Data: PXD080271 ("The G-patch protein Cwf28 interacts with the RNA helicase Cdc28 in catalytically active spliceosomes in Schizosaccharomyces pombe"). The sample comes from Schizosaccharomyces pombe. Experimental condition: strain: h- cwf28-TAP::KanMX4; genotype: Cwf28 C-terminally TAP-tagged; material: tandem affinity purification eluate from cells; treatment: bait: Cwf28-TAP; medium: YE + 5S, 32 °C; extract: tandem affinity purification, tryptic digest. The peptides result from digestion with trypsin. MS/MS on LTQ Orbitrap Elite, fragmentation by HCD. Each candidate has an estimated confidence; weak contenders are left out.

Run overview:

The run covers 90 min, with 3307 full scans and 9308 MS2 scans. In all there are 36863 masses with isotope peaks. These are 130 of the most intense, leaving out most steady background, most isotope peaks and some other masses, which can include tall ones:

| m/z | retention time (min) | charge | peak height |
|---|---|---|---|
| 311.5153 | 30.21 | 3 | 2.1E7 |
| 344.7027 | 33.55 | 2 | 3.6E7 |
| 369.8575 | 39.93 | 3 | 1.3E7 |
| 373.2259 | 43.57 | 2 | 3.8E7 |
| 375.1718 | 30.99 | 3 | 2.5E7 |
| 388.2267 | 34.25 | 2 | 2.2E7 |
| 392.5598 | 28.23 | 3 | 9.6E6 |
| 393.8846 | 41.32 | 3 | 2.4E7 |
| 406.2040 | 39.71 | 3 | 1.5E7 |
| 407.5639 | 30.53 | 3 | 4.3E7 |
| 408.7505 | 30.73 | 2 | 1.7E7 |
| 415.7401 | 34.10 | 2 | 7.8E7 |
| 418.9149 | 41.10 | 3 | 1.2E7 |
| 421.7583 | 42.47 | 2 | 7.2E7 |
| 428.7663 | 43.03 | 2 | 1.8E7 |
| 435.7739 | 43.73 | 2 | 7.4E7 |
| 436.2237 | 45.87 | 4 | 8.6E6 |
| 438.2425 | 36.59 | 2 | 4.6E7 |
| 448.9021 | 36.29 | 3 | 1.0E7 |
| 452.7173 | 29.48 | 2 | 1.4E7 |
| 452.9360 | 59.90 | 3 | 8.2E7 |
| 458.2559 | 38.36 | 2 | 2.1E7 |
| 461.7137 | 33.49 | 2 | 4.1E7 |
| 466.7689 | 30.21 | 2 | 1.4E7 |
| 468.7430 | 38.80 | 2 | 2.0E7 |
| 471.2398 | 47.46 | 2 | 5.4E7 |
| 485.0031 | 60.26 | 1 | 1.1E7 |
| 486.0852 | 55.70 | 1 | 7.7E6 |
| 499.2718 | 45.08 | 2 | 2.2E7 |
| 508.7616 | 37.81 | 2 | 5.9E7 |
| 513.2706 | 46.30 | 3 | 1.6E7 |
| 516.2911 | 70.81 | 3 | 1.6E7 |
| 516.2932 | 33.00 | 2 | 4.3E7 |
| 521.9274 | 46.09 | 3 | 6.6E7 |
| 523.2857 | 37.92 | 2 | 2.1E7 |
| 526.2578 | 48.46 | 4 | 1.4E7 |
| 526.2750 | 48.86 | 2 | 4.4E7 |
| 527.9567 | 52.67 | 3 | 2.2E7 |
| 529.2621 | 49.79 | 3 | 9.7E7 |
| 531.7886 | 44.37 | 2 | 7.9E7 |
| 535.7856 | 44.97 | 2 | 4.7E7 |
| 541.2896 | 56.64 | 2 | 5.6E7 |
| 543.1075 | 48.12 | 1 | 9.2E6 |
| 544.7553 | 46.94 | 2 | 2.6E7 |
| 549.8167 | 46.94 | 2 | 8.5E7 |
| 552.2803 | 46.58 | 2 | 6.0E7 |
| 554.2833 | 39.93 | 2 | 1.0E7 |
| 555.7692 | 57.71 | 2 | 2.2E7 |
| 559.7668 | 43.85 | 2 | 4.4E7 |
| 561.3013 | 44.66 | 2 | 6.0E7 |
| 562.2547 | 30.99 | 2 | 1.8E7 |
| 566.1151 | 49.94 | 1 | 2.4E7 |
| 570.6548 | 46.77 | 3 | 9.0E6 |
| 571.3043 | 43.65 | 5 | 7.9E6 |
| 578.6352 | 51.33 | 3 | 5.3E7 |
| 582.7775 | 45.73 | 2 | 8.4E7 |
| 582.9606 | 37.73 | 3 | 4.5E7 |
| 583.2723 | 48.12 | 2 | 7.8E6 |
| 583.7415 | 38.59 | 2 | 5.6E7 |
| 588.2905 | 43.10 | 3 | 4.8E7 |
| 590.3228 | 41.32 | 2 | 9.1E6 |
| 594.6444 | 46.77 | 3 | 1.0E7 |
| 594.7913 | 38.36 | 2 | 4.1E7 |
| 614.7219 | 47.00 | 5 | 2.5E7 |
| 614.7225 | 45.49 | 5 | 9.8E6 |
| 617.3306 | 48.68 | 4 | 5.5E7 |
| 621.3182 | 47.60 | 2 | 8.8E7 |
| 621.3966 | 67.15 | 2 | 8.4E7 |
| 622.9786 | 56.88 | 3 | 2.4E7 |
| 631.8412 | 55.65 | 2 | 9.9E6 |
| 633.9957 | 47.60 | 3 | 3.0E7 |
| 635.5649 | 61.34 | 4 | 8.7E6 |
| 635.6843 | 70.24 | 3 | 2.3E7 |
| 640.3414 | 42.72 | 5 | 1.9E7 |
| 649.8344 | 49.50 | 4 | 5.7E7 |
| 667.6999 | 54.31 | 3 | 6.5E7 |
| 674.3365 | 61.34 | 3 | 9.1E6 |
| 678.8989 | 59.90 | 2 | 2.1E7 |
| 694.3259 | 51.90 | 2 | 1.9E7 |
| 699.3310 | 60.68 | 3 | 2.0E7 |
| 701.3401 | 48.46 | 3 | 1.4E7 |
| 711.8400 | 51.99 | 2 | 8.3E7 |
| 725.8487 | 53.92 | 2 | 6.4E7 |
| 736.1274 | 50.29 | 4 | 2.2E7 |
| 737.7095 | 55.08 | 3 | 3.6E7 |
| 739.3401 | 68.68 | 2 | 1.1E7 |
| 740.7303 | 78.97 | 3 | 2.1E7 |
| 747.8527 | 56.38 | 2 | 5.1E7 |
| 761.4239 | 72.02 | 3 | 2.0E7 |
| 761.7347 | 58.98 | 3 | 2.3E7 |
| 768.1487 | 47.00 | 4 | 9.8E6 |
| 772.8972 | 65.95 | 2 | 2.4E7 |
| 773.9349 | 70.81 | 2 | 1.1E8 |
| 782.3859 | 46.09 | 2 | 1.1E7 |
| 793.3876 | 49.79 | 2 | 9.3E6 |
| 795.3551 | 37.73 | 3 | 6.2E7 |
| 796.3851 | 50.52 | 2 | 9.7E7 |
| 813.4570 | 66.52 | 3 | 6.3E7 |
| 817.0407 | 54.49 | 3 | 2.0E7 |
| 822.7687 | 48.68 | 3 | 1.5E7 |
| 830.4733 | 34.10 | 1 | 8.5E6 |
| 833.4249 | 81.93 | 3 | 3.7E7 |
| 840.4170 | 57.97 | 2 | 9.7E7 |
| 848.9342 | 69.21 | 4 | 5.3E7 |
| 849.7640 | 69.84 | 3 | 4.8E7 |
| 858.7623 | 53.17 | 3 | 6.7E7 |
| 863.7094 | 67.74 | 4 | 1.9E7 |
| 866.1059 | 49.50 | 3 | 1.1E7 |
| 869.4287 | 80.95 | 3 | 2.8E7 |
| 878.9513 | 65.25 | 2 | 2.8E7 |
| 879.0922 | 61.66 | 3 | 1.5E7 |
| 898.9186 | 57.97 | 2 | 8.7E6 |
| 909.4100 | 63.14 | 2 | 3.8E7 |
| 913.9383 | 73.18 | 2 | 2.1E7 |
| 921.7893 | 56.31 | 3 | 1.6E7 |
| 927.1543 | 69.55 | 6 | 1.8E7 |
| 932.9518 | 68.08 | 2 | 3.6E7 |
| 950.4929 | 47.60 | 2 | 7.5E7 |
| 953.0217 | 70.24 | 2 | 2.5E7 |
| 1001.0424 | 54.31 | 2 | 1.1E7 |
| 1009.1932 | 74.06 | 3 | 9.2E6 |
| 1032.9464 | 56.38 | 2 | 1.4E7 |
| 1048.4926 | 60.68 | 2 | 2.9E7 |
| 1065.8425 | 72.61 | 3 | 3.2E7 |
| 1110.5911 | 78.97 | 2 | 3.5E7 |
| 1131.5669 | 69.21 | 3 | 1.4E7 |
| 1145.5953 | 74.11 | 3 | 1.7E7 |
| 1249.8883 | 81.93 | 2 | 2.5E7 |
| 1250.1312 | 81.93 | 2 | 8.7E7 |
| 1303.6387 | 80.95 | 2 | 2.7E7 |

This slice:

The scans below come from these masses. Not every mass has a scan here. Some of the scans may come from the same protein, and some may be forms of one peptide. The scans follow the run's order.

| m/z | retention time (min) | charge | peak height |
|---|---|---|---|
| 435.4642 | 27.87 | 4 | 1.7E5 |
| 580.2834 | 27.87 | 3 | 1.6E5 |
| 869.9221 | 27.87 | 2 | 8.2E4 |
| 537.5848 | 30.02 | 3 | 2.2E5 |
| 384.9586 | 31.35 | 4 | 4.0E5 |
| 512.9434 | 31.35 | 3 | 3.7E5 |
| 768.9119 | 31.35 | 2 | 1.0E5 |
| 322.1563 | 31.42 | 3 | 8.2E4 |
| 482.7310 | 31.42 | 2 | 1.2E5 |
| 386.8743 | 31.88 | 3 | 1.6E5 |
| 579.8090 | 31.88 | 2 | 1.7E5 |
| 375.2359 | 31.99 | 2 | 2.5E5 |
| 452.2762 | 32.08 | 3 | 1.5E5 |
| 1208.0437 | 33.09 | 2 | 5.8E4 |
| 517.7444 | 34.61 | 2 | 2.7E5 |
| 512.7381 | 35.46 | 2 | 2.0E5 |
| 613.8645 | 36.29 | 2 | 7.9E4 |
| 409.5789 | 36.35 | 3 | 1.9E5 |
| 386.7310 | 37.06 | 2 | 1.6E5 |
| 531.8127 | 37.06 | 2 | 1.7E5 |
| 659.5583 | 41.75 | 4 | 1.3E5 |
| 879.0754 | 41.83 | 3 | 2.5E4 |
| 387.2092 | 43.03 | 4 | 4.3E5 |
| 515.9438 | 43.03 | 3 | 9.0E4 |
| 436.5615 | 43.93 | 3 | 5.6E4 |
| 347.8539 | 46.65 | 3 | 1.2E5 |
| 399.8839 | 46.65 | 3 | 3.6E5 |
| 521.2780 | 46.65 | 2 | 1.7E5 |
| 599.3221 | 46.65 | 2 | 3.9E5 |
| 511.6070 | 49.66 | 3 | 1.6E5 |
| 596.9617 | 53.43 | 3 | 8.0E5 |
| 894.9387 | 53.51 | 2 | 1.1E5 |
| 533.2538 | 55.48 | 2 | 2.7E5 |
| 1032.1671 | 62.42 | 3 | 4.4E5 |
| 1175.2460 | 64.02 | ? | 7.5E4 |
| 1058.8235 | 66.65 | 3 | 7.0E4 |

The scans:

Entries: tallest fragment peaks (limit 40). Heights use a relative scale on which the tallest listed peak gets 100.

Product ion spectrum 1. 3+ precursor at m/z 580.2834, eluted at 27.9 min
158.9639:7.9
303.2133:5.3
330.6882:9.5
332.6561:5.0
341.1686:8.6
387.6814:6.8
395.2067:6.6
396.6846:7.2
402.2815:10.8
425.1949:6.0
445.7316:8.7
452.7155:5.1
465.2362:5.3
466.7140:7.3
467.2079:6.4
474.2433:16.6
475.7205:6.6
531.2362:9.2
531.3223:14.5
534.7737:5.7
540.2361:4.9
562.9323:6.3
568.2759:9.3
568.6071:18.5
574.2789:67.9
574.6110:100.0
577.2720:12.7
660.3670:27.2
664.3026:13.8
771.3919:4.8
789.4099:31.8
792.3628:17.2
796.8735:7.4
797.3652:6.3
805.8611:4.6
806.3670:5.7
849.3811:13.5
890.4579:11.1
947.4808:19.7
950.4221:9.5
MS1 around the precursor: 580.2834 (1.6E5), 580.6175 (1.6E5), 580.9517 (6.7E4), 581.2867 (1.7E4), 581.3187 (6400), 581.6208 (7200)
Peak identities:
303.2133	y2 +RK
402.2815	y3 +V
531.3223	y4 +E
660.3670	y5 +E
330.6882	y5++
789.4099	y6 +E
395.2067	y6++
890.4579	y7 +T
445.7316	y7++
947.4808	y8 +G
474.2433	y8++
577.2720	b4
664.3026	b5 +S
332.6561	b5++
792.3628	b6 +Q
396.6846	b6++
849.3811	b7 +G
425.1949	b7++
950.4221	b8 +T
475.7205	b8++
540.2361	b9++ +E
796.8735	b13++
771.3919	y6-H2O
465.2362	y8-H2O++
387.6814	b6-H2O++
466.7140	b8-H2O++
467.2079	b8-NH3++
531.2362	b9-H2O++
574.2789	p-H2O+++
574.6110	p-NH3+++
Interpretation: YRQESQGTEEEVRK - 0.99
Protein: Pre-mRNA-splicing factor cwf15 (cwf15, P78794)

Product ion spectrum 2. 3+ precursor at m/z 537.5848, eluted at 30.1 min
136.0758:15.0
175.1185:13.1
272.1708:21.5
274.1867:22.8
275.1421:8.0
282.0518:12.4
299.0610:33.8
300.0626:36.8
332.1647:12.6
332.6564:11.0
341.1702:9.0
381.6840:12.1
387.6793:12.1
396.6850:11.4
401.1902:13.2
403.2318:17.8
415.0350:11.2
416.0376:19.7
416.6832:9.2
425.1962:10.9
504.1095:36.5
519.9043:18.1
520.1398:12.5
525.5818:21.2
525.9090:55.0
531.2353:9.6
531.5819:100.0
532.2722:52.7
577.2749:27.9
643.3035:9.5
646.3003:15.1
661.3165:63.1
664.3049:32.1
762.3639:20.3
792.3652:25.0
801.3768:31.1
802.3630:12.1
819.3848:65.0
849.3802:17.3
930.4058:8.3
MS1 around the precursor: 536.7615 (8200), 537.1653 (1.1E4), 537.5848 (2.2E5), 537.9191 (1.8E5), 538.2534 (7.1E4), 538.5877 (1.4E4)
Compared with scan 1, this peptide measures about 128.10 Da lighter. Recurring here: that scan's b4, b5, b5++, b6, b6++, b7 and b7++. Moved by the same mass: scan 1's y2 to 175.1185 (y1 here), y3 to 274.1867 (y2 here), y4 to 403.2318 (y3 here), y5 to 532.2722 (y4 here), y6 to 661.3165 (y5 here).
Peak identities:
175.1185	y1 +R
274.1867	y2 +V
403.2318	y3 +E
532.2722	y4 +E
661.3165	y5 +E
762.3639	y6 +T
381.6840	y6++
819.3848	y7 +G
577.2749	b4
664.3049	b5 +S
332.6564	b5++
792.3652	b6 +Q
396.6850	b6++
849.3802	b7 +G
425.1962	b7++
643.3035	y5-H2O
801.3768	y7-H2O
802.3630	y7-NH3
401.1902	y7-H2O++
930.4058	y8-NH3
387.6793	b6-H2O++
416.6832	b7-NH3++
531.2353	b9-H2O++
531.5819	p-H2O+++
136.0758	Imm-Y
Interpretation: YRQESQGTEEEVR - 0.99
Protein: Pre-mRNA-splicing factor cwf15 (cwf15, P78794)

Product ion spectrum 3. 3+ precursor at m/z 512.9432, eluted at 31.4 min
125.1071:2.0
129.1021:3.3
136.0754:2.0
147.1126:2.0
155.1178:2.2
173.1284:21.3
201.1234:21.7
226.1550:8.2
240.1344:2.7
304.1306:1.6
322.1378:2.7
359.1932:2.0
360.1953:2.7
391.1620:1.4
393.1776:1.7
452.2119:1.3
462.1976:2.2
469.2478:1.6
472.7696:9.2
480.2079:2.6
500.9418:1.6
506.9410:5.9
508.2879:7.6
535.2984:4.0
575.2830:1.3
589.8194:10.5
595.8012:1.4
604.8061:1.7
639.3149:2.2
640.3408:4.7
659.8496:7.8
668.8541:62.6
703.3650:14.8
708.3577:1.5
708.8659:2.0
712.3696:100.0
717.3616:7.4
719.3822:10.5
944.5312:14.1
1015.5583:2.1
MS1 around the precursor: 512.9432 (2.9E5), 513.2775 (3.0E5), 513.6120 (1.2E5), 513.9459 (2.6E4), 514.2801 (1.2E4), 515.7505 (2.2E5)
Peak identities:
147.1126	y1 +K
535.2984	y5
719.3822	y7 +PS
360.1953	y7++
944.5312	y9 +PK
472.7696	y9++
508.2879	y10++ +A
589.8194	y11++ +Y
640.3408	y12++ +T
668.8541	y13++ +G
712.3696	y14++ +S
201.1234	b2 +LS
359.1932	b4 +GT
129.1021	y1-H2O
659.8496	y13-H2O++
703.3650	y14-H2O++
240.1344	b3-H2O
575.2830	b6-H2O
173.1284	a2
506.9410	p-H2O+++
226.1550	int(PK)
304.1306	int(GTY-H2O)
322.1378	int(GTY)
393.1776	int(GTYA)
136.0754	Imm-Y
Interpretation: LSGTYAPKPSPGPHK - 0.99
Protein: Small ribosomal subunit protein eS4B (rps402, Q9USW5) (or a close relative)

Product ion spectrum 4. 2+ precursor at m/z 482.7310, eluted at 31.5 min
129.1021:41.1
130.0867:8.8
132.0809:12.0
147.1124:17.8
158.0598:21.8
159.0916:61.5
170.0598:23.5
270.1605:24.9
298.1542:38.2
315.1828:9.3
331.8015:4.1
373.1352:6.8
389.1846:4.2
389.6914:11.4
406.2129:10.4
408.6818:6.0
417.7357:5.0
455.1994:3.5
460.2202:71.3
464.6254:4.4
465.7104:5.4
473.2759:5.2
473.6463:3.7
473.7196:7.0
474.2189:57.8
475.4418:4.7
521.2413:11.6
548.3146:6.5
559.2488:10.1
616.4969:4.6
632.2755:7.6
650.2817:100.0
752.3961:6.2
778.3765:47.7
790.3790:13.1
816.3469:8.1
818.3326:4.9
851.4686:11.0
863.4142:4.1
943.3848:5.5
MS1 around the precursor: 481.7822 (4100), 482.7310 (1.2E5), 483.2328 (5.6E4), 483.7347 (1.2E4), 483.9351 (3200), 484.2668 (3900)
Peak identities:
147.1124	y1 +K
406.2129	y3 +QM
521.2413	y4 +D
650.2817	y5 +E
778.3765	y6 +K
389.6914	y6++
315.1828	b2 +WK
559.2488	b4 +ED
129.1021	y1-H2O
130.0867	y1-NH3
389.1846	y3-NH3
632.2755	y5-H2O
298.1542	b2-NH3
473.7196	p-H2O++
474.2189	p-NH3++
373.1352	int(EDQ)
159.0916	Imm-W
Interpretation: WKEDQMK - 0.99
Protein: Clathrin light chain (clc1, Q9USP6)

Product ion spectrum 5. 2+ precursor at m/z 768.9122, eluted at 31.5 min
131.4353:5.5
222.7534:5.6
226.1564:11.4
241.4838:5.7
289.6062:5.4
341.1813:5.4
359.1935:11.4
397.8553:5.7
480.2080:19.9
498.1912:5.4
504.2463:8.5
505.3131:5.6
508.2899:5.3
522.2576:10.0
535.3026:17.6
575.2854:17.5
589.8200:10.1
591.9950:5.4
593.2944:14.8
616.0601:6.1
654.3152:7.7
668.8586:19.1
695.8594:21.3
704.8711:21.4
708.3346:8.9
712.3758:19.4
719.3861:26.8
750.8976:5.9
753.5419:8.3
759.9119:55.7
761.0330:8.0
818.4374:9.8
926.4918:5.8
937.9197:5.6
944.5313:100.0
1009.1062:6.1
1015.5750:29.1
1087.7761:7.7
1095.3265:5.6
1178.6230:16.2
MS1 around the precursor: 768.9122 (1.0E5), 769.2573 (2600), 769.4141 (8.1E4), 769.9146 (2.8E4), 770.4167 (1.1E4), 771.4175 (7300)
Same neutral mass as scan 3, at another charge and at about the same time. Shared peaks include scan 3's b4, y5, y7, y9, y10++, y11++, y13++ and y14++.
Peak identities:
535.3026	y5
719.3861	y7 +PS
944.5313	y9 +PK
1015.5750	y10 +A
508.2899	y10++
1178.6230	y11 +Y
589.8200	y11++
668.8586	y13++ +GT
712.3758	y14++ +S
359.1935	b4
522.2576	b5 +Y
593.2944	b6 +A
818.4374	b8 +PK
695.8594	b14++
341.1813	b4-H2O
504.2463	b5-H2O
575.2854	b6-H2O
759.9119	p-H2O++
226.1564	int(PK)
Interpretation: LSGTYAPKPSPGPHK - 0.99
Protein: Small ribosomal subunit protein eS4B (rps402, Q9USW5) (or a close relative)

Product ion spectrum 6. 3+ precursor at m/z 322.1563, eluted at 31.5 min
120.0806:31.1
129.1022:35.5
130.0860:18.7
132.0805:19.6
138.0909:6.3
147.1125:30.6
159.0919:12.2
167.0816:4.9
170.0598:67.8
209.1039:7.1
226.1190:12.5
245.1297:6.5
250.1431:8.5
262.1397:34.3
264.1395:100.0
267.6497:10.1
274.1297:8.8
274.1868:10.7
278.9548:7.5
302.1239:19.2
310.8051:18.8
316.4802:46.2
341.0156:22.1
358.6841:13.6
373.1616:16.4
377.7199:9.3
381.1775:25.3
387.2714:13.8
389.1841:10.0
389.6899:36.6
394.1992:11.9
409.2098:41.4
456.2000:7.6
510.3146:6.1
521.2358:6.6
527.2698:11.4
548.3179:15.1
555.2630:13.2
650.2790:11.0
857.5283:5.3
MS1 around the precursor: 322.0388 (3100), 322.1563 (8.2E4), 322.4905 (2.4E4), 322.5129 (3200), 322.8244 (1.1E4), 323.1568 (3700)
Same neutral mass as scan 4, at another charge and at about the same time. Recurring here: scan 4's y1, y4, y5 and y6++.
Peak identities:
147.1125	y1 +K
521.2358	y4 +DQM
650.2790	y5 +E
389.6899	y6++ +K
129.1022	y1-H2O
130.0860	y1-NH3
389.1841	y3-NH3
381.1775	y6-NH3++
316.4802	p-NH3+++
159.0919	Imm-W
Interpretation: WKEDQMK - 0.98
Protein: Clathrin light chain (clc1, Q9USP6)

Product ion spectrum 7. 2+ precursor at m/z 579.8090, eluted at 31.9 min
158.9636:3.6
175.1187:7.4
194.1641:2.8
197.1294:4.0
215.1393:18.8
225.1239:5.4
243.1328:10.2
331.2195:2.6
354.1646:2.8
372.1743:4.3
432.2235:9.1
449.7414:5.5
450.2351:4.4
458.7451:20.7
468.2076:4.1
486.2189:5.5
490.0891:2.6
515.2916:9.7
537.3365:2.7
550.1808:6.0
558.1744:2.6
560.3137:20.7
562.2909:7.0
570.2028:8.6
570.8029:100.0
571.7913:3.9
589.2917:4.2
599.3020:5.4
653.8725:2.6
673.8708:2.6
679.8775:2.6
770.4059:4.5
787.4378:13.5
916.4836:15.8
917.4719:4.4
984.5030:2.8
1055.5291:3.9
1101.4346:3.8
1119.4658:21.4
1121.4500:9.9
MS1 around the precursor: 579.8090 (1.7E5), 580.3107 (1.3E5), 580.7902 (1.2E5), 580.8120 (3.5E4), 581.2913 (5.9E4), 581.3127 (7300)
Peak identities:
175.1187	y1 +R
432.2235	y3 +QE
560.3137	y4 +K
787.4378	y6 +NI
916.4836	y7 +E
458.7451	y7++
515.2916	y8++ +L
243.1328	b2 +EL
372.1743	b3 +E
486.2189	b4 +N
599.3020	b5 +I
984.5030	b8 +KQE
770.4059	y6-NH3
449.7414	y7-H2O++
450.2351	y7-NH3++
225.1239	b2-H2O
354.1646	b3-H2O
468.2076	b4-H2O
215.1393	a2
570.8029	p-H2O++
Interpretation: ELENIKQER - 0.99
Protein: Pre-mRNA-splicing factor cwf15 (cwf15, P78794)

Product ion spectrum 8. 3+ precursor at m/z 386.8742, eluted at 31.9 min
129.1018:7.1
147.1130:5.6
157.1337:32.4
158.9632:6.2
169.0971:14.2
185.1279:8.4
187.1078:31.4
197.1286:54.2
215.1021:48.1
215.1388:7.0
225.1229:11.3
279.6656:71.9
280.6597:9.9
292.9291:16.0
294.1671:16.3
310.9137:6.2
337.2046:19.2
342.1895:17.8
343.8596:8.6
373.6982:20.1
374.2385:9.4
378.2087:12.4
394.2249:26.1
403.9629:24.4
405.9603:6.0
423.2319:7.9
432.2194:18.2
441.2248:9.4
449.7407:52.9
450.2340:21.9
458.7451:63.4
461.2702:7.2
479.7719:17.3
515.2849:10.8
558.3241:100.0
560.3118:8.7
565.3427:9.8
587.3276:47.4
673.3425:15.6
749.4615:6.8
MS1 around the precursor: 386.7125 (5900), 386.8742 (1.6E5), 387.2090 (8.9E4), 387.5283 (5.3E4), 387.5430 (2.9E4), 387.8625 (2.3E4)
The same neutral mass as scan 7, in a different charge state and at about the same time. Recurring here: that scan's y3, y4, y7++ and y8++.
Peak identities:
432.2194	y3 +QER
560.3118	y4 +K
280.6597	y4++
337.2046	y5++ +I
394.2249	y6++ +N
458.7451	y7++ +E
515.2849	y8++ +L
343.8596	y8+++
449.7407	y7-H2O++
450.2340	y7-NH3++
225.1229	b2-H2O
215.1388	a2
Interpretation: ELENIKQER - 0.99
Protein: Pre-mRNA-splicing factor cwf15 (cwf15, P78794)

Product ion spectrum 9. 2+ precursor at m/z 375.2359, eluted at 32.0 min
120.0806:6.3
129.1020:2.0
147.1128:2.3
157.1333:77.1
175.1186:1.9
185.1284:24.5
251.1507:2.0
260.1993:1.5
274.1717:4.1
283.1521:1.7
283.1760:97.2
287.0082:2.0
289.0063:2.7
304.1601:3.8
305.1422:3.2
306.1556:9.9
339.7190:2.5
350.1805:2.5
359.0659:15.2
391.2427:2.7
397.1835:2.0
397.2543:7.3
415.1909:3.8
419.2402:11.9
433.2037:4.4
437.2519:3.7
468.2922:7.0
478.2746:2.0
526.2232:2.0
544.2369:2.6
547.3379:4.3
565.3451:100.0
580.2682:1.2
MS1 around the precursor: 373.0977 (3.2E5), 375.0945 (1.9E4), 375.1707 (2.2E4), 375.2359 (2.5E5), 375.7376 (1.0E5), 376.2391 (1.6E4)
Peak identities:
147.1128	y1 +K
260.1993	y2 +L
397.2543	y3 +H
468.2922	y4 +A
565.3451	y5 +P
283.1760	y5++
339.7190	y6++ +L
185.1284	b2 +AL
129.1020	y1-H2O
157.1333	a2
251.1507	int(HL)
306.1556	int(PAH)
419.2402	int(LPAH)
Interpretation: ALPAHLK - 0.95
Protein: Pre-mRNA-splicing factor cwf15 (cwf15, P78794)

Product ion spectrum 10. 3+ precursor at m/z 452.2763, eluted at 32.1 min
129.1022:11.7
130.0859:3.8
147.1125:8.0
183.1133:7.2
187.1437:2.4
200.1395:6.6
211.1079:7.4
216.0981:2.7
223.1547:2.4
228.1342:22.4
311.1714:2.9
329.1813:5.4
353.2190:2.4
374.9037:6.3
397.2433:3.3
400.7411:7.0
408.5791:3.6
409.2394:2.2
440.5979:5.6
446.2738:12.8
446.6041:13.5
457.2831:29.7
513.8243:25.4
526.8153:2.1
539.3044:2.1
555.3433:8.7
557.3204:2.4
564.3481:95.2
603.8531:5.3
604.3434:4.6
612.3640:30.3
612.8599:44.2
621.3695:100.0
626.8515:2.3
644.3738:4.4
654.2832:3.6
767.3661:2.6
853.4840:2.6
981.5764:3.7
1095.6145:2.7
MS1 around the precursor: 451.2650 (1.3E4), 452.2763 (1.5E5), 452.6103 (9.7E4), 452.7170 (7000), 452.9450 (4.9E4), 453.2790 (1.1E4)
Peak identities:
147.1125	y1 +K
644.3738	y6
400.7411	y7++ +R
457.2831	y8++ +I
513.8243	y9++ +L
564.3481	y10++ +T
621.3695	y11++ +N
228.1342	b2 +IN
329.1813	b3 +T
129.1022	y1-H2O
130.0859	y1-NH3
612.3640	y11-H2O++
612.8599	y11-NH3++
211.1079	b2-NH3
311.1714	b3-H2O
200.1395	a2
446.2738	p-H2O+++
446.6041	p-NH3+++
216.0981	int(NT)
Interpretation: INTLIRPNGTKK - 0.99
Protein: Large ribosomal subunit protein uL23A (rpl2501, Q10330) (or a close relative)

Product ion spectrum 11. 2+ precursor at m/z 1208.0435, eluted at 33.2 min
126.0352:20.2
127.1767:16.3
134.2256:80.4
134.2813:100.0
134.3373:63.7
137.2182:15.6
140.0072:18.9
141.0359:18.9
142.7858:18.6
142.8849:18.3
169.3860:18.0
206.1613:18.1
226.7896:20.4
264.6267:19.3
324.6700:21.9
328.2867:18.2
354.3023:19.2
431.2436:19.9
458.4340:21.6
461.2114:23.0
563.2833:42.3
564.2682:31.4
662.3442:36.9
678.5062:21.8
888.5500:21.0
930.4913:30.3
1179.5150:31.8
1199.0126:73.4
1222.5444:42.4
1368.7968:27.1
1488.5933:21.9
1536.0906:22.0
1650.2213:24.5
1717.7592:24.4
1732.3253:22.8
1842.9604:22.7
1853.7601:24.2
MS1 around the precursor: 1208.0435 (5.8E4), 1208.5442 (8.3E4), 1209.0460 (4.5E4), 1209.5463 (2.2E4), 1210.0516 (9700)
Peak identities:
563.2833	y5
662.3442	y6 +V
1222.5444	y12
1717.7592	y16
Interpretation: AEAAHFATQEHGASSEEVSQNSK - 0.60
Protein: Pre-mRNA-splicing factor cwf15 (cwf15, P78794), if the peptide is right

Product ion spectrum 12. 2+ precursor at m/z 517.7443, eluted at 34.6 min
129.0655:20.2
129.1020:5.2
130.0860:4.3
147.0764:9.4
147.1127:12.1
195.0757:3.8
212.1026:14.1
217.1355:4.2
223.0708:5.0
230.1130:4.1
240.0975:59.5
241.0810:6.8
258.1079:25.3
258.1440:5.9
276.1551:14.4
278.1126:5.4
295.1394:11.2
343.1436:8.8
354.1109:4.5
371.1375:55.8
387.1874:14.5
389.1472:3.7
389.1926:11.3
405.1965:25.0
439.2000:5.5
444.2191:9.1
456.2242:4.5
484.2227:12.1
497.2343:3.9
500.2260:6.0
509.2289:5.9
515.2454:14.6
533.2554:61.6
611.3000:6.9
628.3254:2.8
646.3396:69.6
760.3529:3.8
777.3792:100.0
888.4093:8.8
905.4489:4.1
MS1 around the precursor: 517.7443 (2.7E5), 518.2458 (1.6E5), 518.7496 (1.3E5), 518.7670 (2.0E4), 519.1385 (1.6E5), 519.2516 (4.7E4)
Peak identities:
147.1127	y1 +K
276.1551	y2 +E
405.1965	y3 +E
533.2554	y4 +Q
646.3396	y5 +L
777.3792	y6 +M
389.1926	y6++
258.1079	b2 +EQ
389.1472	b3 +M
129.1020	y1-H2O
130.0860	y1-NH3
258.1440	y2-H2O
387.1874	y3-H2O
515.2454	y4-H2O
628.3254	y5-H2O
760.3529	y6-NH3
888.4093	y7-NH3
444.2191	y7-H2O++
240.0975	b2-H2O
241.0810	b2-NH3
371.1375	b3-H2O
484.2227	b4-H2O
230.1130	a2
509.2289	p-NH3++
Interpretation: EQMLQEEK - 0.99
Protein: Pre-mRNA-splicing factor cwf15 (cwf15, P78794)

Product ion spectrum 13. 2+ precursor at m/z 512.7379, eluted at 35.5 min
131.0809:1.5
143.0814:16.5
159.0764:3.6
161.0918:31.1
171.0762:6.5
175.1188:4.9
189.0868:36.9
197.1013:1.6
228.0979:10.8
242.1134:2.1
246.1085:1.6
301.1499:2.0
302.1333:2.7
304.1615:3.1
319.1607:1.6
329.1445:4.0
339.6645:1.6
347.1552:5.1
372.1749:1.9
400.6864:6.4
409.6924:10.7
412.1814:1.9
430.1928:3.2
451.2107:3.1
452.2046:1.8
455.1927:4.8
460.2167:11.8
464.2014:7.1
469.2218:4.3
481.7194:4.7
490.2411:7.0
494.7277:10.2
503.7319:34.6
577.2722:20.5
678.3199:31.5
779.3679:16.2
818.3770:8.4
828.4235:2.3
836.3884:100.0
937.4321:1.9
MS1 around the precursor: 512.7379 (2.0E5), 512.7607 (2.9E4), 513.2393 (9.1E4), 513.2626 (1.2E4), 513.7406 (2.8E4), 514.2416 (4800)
Peak identities:
175.1188	y1 +R
304.1615	y2 +E
490.2411	y3 +W
577.2722	y4 +S
678.3199	y5 +T
339.6645	y5++
779.3679	y6 +T
836.3884	y7 +G
937.4321	y8 +T
469.2218	y8++
189.0868	b2 +ST
246.1085	b3 +G
347.1552	b4 +T
818.3770	y7-H2O
409.6924	y7-H2O++
460.2167	y8-H2O++
171.0762	b2-H2O
228.0979	b3-H2O
329.1445	b4-H2O
430.1928	b5-H2O
161.0918	a2
319.1607	a4
503.7319	p-H2O++
131.0809	int(TG-CO)
159.0764	int(TG)
Interpretation: STGTTSWER - 0.99
Protein: Clathrin light chain (clc1, Q9USP6)

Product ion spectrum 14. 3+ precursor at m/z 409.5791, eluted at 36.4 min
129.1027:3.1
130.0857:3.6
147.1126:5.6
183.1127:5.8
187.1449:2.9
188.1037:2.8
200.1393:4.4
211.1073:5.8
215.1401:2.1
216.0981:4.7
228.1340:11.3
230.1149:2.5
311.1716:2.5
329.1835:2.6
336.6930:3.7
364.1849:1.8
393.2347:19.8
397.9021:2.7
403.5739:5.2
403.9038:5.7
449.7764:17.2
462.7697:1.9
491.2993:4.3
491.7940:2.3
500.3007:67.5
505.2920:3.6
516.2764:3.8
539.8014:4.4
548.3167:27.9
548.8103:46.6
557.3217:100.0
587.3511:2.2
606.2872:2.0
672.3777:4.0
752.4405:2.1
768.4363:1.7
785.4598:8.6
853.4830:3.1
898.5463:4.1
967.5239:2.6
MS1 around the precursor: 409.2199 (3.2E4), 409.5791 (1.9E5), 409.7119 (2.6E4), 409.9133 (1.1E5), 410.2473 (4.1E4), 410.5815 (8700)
Relative to scan 10, the neutral mass is about 128.09 Da lighter. Shared peaks include that scan's b2, b3 and y1. Moved by the same mass, divided by the ion's charge: scan 10's y6 to 516.2764 (y5 here), y7++ to 336.6930 (y6++ here), y8++ to 393.2347 (y7++ here), y9++ to 449.7764 (y8++ here), y10++ to 500.3007 (y9++ here).
Peak identities:
147.1126	y1 +K
516.2764	y5
672.3777	y6 +R
336.6930	y6++
785.4598	y7 +I
393.2347	y7++
898.5463	y8 +L
449.7764	y8++
500.3007	y9++ +T
557.3217	y10++ +N
228.1340	b2 +IN
329.1835	b3 +T
129.1027	y1-H2O
130.0857	y1-NH3
768.4363	y7-NH3
491.2993	y9-H2O++
548.3167	y10-H2O++
548.8103	y10-NH3++
211.1073	b2-NH3
311.1716	b3-H2O
200.1393	a2
403.5739	p-H2O+++
403.9038	p-NH3+++
187.1449	int(TL-CO)
188.1037	int(NT-CO)
215.1401	int(TL)
216.0981	int(NT)
Interpretation: INTLIRPNGTK - 0.99
Protein: Large ribosomal subunit protein uL23A (rpl2501, Q10330) (or a close relative)

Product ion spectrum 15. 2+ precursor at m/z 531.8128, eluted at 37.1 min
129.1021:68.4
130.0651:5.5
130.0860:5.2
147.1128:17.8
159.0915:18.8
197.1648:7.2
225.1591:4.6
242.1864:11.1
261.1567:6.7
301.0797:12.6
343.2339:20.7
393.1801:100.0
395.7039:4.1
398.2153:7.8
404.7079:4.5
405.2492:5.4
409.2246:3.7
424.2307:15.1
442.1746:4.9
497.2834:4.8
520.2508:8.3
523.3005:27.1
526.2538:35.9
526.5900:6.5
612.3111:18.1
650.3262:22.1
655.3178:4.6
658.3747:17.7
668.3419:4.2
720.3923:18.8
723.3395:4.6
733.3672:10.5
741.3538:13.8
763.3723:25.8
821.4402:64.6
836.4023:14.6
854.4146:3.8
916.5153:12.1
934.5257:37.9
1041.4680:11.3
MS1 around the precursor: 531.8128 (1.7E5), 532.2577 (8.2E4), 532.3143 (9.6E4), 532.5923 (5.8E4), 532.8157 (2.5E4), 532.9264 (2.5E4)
Peak identities:
147.1128	y1 +K
343.2339	y3 +PV
658.3747	y6 +SVE
821.4402	y7 +Y
934.5257	y8 +L
242.1864	b2 +KL
405.2492	b3 +Y
720.3923	b6 +SVE
409.2246	b7++ +P
916.5153	b8 +V
129.1021	y1-H2O
130.0860	y1-NH3
225.1591	b2-NH3
523.3005	p-NH3++
Interpretation: KLYSVEPVK - 0.99
Protein: Large ribosomal subunit protein uL23A (rpl2501, Q10330)

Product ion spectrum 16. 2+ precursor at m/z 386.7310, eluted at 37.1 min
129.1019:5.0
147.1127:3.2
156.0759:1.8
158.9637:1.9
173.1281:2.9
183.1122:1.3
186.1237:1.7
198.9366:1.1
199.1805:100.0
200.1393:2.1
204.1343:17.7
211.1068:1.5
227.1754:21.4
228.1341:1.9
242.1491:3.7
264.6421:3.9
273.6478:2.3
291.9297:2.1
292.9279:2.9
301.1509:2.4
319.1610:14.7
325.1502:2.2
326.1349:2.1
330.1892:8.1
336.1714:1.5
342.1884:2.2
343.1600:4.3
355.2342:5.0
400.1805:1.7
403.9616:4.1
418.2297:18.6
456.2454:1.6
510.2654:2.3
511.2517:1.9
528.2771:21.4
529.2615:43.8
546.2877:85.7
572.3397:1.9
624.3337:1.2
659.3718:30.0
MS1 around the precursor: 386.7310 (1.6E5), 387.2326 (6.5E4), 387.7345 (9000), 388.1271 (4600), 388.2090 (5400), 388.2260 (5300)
Peak identities:
147.1127	y1 +K
204.1343	y2 +G
319.1610	y3 +D
418.2297	y4 +V
546.2877	y5 +Q
273.6478	y5++
659.3718	y6 +I
330.1892	y6++
227.1754	b2 +LI
355.2342	b3 +Q
129.1019	y1-H2O
186.1237	y2-H2O
301.1509	y3-H2O
528.2771	y5-H2O
529.2615	y5-NH3
264.6421	y5-H2O++
199.1805	a2
200.1393	int(QV-CO)
228.1341	int(QV)
242.1491	int(IQ)
343.1600	int(QVD)
400.1805	int(QVDG)
456.2454	int(IQVD)
Interpretation: LIQVDGK - 0.99
Protein: Small ribosomal subunit protein eS4B (rps402, Q9USW5)

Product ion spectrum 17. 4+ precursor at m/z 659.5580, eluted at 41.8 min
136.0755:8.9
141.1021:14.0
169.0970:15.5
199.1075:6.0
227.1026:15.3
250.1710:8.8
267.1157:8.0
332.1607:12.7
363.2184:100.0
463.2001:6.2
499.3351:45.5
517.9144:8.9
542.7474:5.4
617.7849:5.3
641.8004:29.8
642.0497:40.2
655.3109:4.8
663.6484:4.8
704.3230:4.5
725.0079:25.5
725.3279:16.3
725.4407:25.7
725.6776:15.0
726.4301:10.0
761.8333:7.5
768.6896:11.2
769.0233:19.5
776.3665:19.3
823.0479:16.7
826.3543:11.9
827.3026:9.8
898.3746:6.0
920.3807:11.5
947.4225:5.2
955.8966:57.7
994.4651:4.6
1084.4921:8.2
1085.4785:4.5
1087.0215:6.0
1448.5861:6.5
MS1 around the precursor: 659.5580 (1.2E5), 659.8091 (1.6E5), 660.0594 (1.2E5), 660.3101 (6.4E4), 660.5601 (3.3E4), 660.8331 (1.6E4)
Peak identities:
499.3351	y4
250.1710	y4++
363.2184	y6++ +PE
776.3665	y14++
517.9144	y14+++
994.4651	y18++
1087.0215	y20++ +GQ
725.0079	y20+++
768.6896	y21+++ +M
823.0479	y22+++ +Y
641.8004	y23++++ +P
169.0970	b2 +AP
332.1607	b3 +Y
463.2001	b4 +M
947.4225	b9
1084.4921	b10 +H
542.7474	b10++
704.3230	b13++ +PPE
761.8333	b14++ +D
826.3543	b15++ +E
898.3746	b17++ +SG
955.8966	b18++ +D
141.1021	a2
199.1075	int(PE-CO)
227.1026	int(PE)
136.0755	Imm-Y
642.0497	y23++++ M+1
769.0233	y21+++ M+1
Interpretation: APYMGQAEVHPPEDESGDPEPVRK - 0.98
Protein: Clathrin light chain (clc1, Q9USP6)

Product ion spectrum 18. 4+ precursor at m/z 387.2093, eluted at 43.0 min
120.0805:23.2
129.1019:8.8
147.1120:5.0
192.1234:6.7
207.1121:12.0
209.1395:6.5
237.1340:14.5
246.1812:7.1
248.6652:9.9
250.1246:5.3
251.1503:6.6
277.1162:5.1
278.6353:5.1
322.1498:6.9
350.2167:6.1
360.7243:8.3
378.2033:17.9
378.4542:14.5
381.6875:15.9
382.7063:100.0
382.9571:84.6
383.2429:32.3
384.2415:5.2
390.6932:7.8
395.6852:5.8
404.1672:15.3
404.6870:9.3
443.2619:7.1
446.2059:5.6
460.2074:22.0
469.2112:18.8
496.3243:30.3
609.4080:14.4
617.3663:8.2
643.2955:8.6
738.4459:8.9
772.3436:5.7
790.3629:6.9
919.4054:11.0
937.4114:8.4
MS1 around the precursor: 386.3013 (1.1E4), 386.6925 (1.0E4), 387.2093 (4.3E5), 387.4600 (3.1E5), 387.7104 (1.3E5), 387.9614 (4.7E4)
Peak identities:
147.1120	y1 +K
246.1812	y2 +V
383.2429	y3 +H
192.1234	y3++
496.3243	y4 +I
248.6652	y4++
609.4080	y5 +I
738.4459	y6 +E
443.2619	y7++ +F
404.1672	b3 +EHH
404.6870	b7++
937.4114	b8 +E
469.2112	b8++
129.1019	y1-H2O
360.7243	y6-H2O++
250.1246	b4-H2O++
278.6353	b5-H2O++
643.2955	b6-H2O
322.1498	b6-H2O++
790.3629	b7-H2O
395.6852	b7-H2O++
919.4054	b8-H2O
460.2074	b8-H2O++
382.7063	p-H2O++++
382.9571	p-NH3++++
209.1395	int(HV-CO)
237.1340	int(HV)
251.1503	int(HL)
277.1162	int(FE)
350.2167	int(IHV)
120.0805	Imm-F
Interpretation: EHHLGSFEIIHVK - 0.99
Protein: Small ribosomal subunit protein eS4B (rps402, Q9USW5) (or a close relative)

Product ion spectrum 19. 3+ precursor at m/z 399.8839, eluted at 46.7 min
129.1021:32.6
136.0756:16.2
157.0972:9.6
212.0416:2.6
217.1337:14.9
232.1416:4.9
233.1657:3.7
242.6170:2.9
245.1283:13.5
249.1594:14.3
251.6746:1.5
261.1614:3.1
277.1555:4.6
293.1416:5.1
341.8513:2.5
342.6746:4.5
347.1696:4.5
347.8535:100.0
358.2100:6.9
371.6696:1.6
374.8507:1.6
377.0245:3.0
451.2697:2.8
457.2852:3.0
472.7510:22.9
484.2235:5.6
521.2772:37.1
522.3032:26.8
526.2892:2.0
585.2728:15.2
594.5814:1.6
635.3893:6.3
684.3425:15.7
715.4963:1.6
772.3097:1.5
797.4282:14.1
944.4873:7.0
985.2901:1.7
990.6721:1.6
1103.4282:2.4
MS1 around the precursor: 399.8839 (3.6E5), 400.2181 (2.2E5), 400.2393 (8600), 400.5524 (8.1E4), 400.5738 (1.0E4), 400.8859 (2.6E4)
Peak identities:
232.1416	y2 +GR
347.1696	y3 +D
484.2235	y4 +H
242.6170	y4++
585.2728	y5 +T
293.1416	y5++
684.3425	y6 +V
342.6746	y6++
797.4282	y7 +L
944.4873	y8 +F
472.7510	y8++
521.2772	y9++ +P
347.8535	y9+++
157.0972	b2 +GV
129.1021	a2
217.1337	int(PF-CO)
233.1657	int(FL-CO)
245.1283	int(PF)
261.1614	int(FL)
358.2100	int(PFL)
451.2697	int(LVTH)
Interpretation: GVPFLVTHDGR - 0.99
Protein: Small ribosomal subunit protein eS4B (rps402, Q9USW5) (or a close relative)

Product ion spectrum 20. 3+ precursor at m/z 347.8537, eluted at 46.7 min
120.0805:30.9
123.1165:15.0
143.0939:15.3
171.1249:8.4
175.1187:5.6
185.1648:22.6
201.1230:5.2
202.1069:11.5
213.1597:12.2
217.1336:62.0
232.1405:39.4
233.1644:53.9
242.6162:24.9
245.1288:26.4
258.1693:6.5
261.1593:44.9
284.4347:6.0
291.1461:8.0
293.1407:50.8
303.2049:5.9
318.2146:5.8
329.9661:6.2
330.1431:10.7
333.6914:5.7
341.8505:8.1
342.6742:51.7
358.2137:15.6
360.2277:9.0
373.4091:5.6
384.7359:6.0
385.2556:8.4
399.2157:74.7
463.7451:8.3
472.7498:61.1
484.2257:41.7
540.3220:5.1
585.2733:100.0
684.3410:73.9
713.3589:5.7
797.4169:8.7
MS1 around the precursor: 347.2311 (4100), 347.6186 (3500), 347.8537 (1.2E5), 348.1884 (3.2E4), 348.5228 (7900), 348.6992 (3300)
Relative to scan 19, this peptide measures about 156.09 Da lighter. The two peak together, so the shorter may have broken off the longer in the ion source. The peaks in common include that scan's y2, y4, y4++, y5, y5++, y6, y6++ and y8++.
Peak identities:
175.1187	y1 +R
232.1405	y2 +G
484.2257	y4 +HD
242.6162	y4++
585.2733	y5 +T
293.1407	y5++
684.3410	y6 +V
342.6742	y6++
399.2157	y7++ +L
472.7498	y8++ +F
245.1288	b2 +PF
358.2137	b3 +L
330.1431	y3-NH3
463.7451	y8-H2O++
540.3220	b5-H2O
217.1336	a2
341.8505	p-H2O+++
185.1648	int(LV-CO)
201.1230	int(VT)
213.1597	int(LV)
233.1644	int(FL-CO)
261.1593	int(FL)
360.2277	int(FLV)
120.0805	Imm-F
Interpretation: PFLVTHDGR - 0.99
Protein: Small ribosomal subunit protein eS4B (rps402, Q9USW5) (or a close relative)

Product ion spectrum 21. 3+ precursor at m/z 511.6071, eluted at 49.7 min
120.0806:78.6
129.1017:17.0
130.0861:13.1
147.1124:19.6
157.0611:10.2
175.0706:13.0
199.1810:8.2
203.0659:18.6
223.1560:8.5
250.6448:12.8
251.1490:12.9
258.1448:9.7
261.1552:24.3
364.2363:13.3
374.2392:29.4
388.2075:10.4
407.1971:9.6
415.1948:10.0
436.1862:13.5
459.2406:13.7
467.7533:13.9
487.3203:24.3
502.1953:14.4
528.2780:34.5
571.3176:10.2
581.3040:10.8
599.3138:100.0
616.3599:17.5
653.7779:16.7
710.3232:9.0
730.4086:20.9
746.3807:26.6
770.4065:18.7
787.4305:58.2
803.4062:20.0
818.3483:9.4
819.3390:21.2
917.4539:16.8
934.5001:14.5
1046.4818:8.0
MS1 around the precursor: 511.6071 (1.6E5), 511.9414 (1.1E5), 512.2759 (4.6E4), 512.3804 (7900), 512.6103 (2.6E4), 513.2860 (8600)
Peak identities:
147.1124	y1 +K
261.1552	y2 +N
374.2392	y3 +L
487.3203	y4 +L
616.3599	y5 +E
730.4086	y6 +N
787.4305	y7 +G
934.5001	y8 +F
467.7533	y8++
415.1948	b3 +ERE
528.2780	b4 +I
599.3138	b5 +A
746.3807	b6 +F
803.4062	b7 +G
917.4539	b8 +N
1046.4818	b9 +E
129.1017	y1-H2O
130.0861	y1-NH3
770.4065	y7-NH3
459.2406	y8-NH3++
581.3040	b5-H2O
571.3176	a5
120.0806	Imm-F
Interpretation: EREIAFGNELLNK - 0.99
Protein: Pre-mRNA-splicing factor cwf15 (cwf15, P78794)

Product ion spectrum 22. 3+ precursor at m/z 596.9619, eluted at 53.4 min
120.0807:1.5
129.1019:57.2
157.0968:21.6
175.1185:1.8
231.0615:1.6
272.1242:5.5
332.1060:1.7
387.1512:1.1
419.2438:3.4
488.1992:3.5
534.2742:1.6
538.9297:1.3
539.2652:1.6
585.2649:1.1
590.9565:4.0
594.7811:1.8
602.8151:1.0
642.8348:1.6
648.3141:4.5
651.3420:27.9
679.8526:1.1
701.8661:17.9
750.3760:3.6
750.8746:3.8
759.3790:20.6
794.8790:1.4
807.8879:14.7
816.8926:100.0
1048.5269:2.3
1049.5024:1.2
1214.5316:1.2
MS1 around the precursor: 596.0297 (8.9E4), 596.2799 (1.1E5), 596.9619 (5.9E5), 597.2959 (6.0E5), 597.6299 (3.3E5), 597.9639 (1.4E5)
Peak identities:
175.1185	y1 +R
419.2438	y3 +ML
534.2742	y4 +D
648.3141	y5 +N
1048.5269	y9
602.8151	y10++ +R
651.3420	y11++ +P
701.8661	y12++ +T
759.3790	y13++ +D
816.8926	y14++ +D
157.0968	b2 +GV
272.1242	b3 +D
387.1512	b4 +D
488.1992	b5 +T
807.8879	b15++
642.8348	y11-NH3++
750.3760	y13-H2O++
750.8746	y13-NH3++
129.1019	a2
590.9565	p-H2O+++
231.0615	int(DD)
120.0807	Imm-F
Interpretation: GVDDTPRPGFVNDMLR - 0.99
Protein: Pre-mRNA-splicing factor cwf15 (cwf15, P78794)

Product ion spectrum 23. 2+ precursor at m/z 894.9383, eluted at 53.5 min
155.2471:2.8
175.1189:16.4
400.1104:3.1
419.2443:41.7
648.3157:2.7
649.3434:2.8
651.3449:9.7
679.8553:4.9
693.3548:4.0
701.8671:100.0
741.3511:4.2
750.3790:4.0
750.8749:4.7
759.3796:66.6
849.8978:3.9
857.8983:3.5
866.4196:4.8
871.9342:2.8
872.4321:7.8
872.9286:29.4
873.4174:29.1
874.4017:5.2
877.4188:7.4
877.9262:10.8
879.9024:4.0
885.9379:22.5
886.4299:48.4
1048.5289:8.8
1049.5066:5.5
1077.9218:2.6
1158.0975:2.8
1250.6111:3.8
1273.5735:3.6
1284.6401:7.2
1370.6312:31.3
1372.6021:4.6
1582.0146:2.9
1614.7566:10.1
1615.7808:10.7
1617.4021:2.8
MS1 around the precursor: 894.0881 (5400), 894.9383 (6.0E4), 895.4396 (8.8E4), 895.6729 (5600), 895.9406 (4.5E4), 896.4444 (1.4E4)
Same neutral mass as scan 22, at another charge and at about the same time. The peaks in common include scan 22's y1, y3, y5, y9, y11++, y12++ and y13++.
Peak identities:
175.1189	y1 +R
419.2443	y3 +ML
648.3157	y5 +ND
1048.5289	y9
651.3449	y11++ +PR
701.8671	y12++ +T
759.3796	y13++ +D
866.4196	y15++ +VD
741.3511	b7
1370.6312	b13
1614.7566	b15 +ML
1284.6401	y11-NH3
693.3548	y12-NH3++
750.3790	y13-H2O++
750.8749	y13-NH3++
877.4188	b9-H2O
885.9379	p-H2O++
886.4299	p-NH3++
Interpretation: GVDDTPRPGFVNDMLR - 0.99
Protein: Pre-mRNA-splicing factor cwf15 (cwf15, P78794)

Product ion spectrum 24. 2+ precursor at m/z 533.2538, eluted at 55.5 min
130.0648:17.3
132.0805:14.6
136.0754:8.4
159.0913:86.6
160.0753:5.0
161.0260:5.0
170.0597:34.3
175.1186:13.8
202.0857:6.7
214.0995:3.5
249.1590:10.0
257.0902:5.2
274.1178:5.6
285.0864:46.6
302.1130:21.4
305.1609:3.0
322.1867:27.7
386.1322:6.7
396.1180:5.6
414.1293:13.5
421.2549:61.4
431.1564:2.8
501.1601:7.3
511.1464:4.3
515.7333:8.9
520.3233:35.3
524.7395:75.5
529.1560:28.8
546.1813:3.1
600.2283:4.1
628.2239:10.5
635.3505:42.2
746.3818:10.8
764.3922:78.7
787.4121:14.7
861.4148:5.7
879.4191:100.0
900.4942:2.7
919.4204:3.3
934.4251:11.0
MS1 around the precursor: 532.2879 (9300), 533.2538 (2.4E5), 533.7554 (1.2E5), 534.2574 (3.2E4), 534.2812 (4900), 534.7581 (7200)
Peak identities:
175.1186	y1 +R
322.1867	y2 +F
421.2549	y3 +V
520.3233	y4 +V
635.3505	y5 +D
764.3922	y6 +E
879.4191	y7 +D
302.1130	b2 +WD
431.1564	b3 +E
546.1813	b4 +D
305.1609	y2-NH3
746.3818	y6-H2O
861.4148	y7-H2O
274.1178	a2
524.7395	p-NH3++
159.0913	Imm-W
Interpretation: WDEDVVFR - 0.99
Protein: Pre-mRNA-splicing factor cwf15 (cwf15, P78794)

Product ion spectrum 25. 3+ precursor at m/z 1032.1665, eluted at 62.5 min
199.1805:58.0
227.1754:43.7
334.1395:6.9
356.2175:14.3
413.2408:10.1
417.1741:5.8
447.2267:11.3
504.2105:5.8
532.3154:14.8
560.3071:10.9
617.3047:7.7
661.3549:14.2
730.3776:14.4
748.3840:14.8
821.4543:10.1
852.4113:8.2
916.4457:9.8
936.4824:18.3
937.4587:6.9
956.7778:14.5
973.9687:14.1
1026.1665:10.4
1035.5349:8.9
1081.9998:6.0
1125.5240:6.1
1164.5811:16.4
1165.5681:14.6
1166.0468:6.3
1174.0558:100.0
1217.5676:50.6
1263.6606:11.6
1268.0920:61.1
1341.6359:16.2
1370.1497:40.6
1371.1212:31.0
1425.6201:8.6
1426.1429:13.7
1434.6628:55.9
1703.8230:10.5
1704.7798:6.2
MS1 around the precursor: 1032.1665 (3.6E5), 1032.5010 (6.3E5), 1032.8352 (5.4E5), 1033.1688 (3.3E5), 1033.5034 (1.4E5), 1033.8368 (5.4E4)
Peak identities:
821.4543	y6
936.4824	y7 +D
1035.5349	y8 +V
1164.5811	y9 +E
1263.6606	y10 +V
1703.8230	y14
852.4113	y14++
916.4457	y15++ +K
973.9687	y16++ +D
1081.9998	y18++ +TD
1125.5240	y19++ +S
1174.0558	y20++ +P
1217.5676	y21++ +S
1268.0920	y22++ +T
1341.6359	y23++ +F
1370.1497	y24++ +G
1434.6628	y25++ +E
956.7778	y25+++
227.1754	b2 +LI
356.2175	b3 +E
413.2408	b4 +G
560.3071	b5 +F
661.3549	b6 +T
748.3840	b7 +S
1426.1429	y25-NH3++
730.3776	b7-H2O
199.1805	a2
532.3154	a5
1026.1665	p-H2O+++
334.1395	int(EGF)
447.2267	int(IEGF)
Interpretation: LIEGFTSPSTDDKPNNDVEVDYQELLR - 0.99
Protein: Pre-mRNA-splicing factor cwf15 (cwf15, P78794)

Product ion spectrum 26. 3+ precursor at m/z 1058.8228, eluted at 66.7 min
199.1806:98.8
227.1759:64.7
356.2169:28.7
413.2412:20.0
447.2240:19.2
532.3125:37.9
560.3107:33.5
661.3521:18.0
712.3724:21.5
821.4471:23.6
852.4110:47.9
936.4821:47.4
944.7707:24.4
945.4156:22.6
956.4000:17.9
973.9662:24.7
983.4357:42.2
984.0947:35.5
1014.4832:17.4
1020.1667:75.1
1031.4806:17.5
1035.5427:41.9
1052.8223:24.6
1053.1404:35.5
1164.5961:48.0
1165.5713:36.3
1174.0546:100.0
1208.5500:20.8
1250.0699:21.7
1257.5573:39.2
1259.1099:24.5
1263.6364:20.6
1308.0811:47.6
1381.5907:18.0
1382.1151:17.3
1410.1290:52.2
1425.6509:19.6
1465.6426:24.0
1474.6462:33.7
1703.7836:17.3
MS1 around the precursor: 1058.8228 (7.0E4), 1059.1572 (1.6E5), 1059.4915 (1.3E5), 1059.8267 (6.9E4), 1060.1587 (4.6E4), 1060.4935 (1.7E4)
Compared with scan 25, the neutral mass is about 79.97 Da heavier. The peaks in common include scan 25's y6, y7, y8, y9, y10, y14++, y16++ and y20++. Moved by the same mass, divided by the ion's charge: that scan's y21++ to 1257.5573, y22++ to 1308.0811, y23++ to 1381.5907, y24++ to 1410.1290, y25++ to 1474.6462.
Peak identities:
821.4471	y6
936.4821	y7 +D
1035.5427	y8 +V
1164.5961	y9 +E
1263.6364	y10 +V
852.4110	y14++
973.9662	y16++ +DK
1031.4806	y17++ +D
1174.0546	y20++ +PST
1257.5573	y21++ +S[Phospho]
1308.0811	y22++ +T
1381.5907	y23++ +F
1410.1290	y24++ +G
1474.6462	y25++ +E
983.4357	y25+++
227.1759	b2 +LI
356.2169	b3 +E
413.2412	b4 +G
560.3107	b5 +F
661.3521	b6 +T
956.4000	b17++
1208.5500	y21-H3PO4++
1259.1099	y22-H3PO4++
1425.6509	y25-H3PO4++
1465.6426	y25-H2O++
199.1806	a2
532.3125	a5
1052.8223	p-H2O+++
1053.1404	p-NH3+++
447.2240	int(IEGF)
Interpretation: LIEGFTS[Phospho]PSTDDKPNNDVEVDYQELLR - 0.95
Protein: Pre-mRNA-splicing factor cwf15 (cwf15, P78794)

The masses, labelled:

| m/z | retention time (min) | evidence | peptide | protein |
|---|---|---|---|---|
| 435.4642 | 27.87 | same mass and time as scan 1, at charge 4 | YRQESQGTEEEVRK | cwf15 |
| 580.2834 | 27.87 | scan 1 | YRQESQGTEEEVRK | cwf15 |
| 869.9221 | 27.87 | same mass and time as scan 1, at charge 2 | YRQESQGTEEEVRK | cwf15 |
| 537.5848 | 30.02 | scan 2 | YRQESQGTEEEVR | cwf15 |
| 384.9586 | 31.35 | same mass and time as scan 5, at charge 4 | LSGTYAPKPSPGPHK | rps402 (or a close relative) |
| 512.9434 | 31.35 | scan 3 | LSGTYAPKPSPGPHK | rps402 (or a close relative) |
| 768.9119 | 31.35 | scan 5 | LSGTYAPKPSPGPHK | rps402 (or a close relative) |
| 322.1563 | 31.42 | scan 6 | WKEDQMK | clc1 |
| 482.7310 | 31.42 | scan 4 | WKEDQMK | clc1 |
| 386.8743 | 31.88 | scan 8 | ELENIKQER | cwf15 |
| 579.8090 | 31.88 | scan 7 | ELENIKQER | cwf15 |
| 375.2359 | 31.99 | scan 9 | ALPAHLK | cwf15 |
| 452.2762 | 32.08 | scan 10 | INTLIRPNGTKK | rpl2501 (or a close relative) |
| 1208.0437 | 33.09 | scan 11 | AEAAHFATQEHGASSEEVSQNSK (uncertain) | cwf15, if the peptide is right |
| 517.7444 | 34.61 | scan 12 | EQMLQEEK | cwf15 |
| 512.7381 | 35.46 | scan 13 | STGTTSWER | clc1 |
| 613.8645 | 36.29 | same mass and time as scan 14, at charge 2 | INTLIRPNGTK | rpl2501 (or a close relative) |
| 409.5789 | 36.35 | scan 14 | INTLIRPNGTK | rpl2501 (or a close relative) |
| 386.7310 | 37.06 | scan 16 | LIQVDGK | rps402 |
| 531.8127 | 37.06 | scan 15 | KLYSVEPVK | rpl2501 |
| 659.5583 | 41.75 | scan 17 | APYMGQAEVHPPEDESGDPEPVRK | clc1 |
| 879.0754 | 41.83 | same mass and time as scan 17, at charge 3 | APYMGQAEVHPPEDESGDPEPVRK | clc1 |
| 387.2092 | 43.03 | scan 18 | EHHLGSFEIIHVK | rps402 (or a close relative) |
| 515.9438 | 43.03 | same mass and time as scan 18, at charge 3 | EHHLGSFEIIHVK | rps402 (or a close relative) |
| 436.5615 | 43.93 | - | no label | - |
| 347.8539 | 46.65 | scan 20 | PFLVTHDGR | rps402 (or a close relative) |
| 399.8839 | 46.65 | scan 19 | GVPFLVTHDGR | rps402 (or a close relative) |
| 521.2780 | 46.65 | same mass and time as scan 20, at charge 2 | PFLVTHDGR | rps402 (or a close relative) |
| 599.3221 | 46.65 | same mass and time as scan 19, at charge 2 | GVPFLVTHDGR | rps402 (or a close relative) |
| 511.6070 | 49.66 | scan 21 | EREIAFGNELLNK | cwf15 |
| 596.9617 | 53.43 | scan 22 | GVDDTPRPGFVNDMLR | cwf15 |
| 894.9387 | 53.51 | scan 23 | GVDDTPRPGFVNDMLR | cwf15 |
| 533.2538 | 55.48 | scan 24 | WDEDVVFR | cwf15 |
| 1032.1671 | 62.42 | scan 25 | LIEGFTSPSTDDKPNNDVEVDYQELLR | cwf15 |
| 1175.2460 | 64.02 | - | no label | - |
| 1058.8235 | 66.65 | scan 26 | LIEGFTS[Phospho]PSTDDKPNNDVEVDYQELLR | cwf15 |

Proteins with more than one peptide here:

- Scans 1, 2, 7, 8, 9, 12, 21, 22, 23, 24, 25 and 26: 9 peptides of Pre-mRNA-splicing factor cwf15 (cwf15, P78794). These scans cover residues 28-34, 37-50, 83-109, 173-181, 184-191, 201-213, 225-232 and 237-252 of its 265 residues. Scan 11 may belong here too.
- Scans 3, 5, 16, 18, 19 and 20: 5 peptides of Small ribosomal subunit protein eS4B (rps402, Q9USW5). These scans cover residues 23-37, 69-75, 135-145 and 199-211 of its 262 residues. 4 of the peptides could also come from a close relative.
- Scans 4, 6, 13 and 17: 3 peptides of Clathrin light chain (clc1, Q9USP6). These scans cover residues 88-118 and 175-183 of its 229 residues.
- Scans 10, 14 and 15: 3 peptides of Large ribosomal subunit protein uL23A (rpl2501, Q10330). These scans cover residues 100-120 of its 141 residues. 2 of the peptides could also come from a close relative.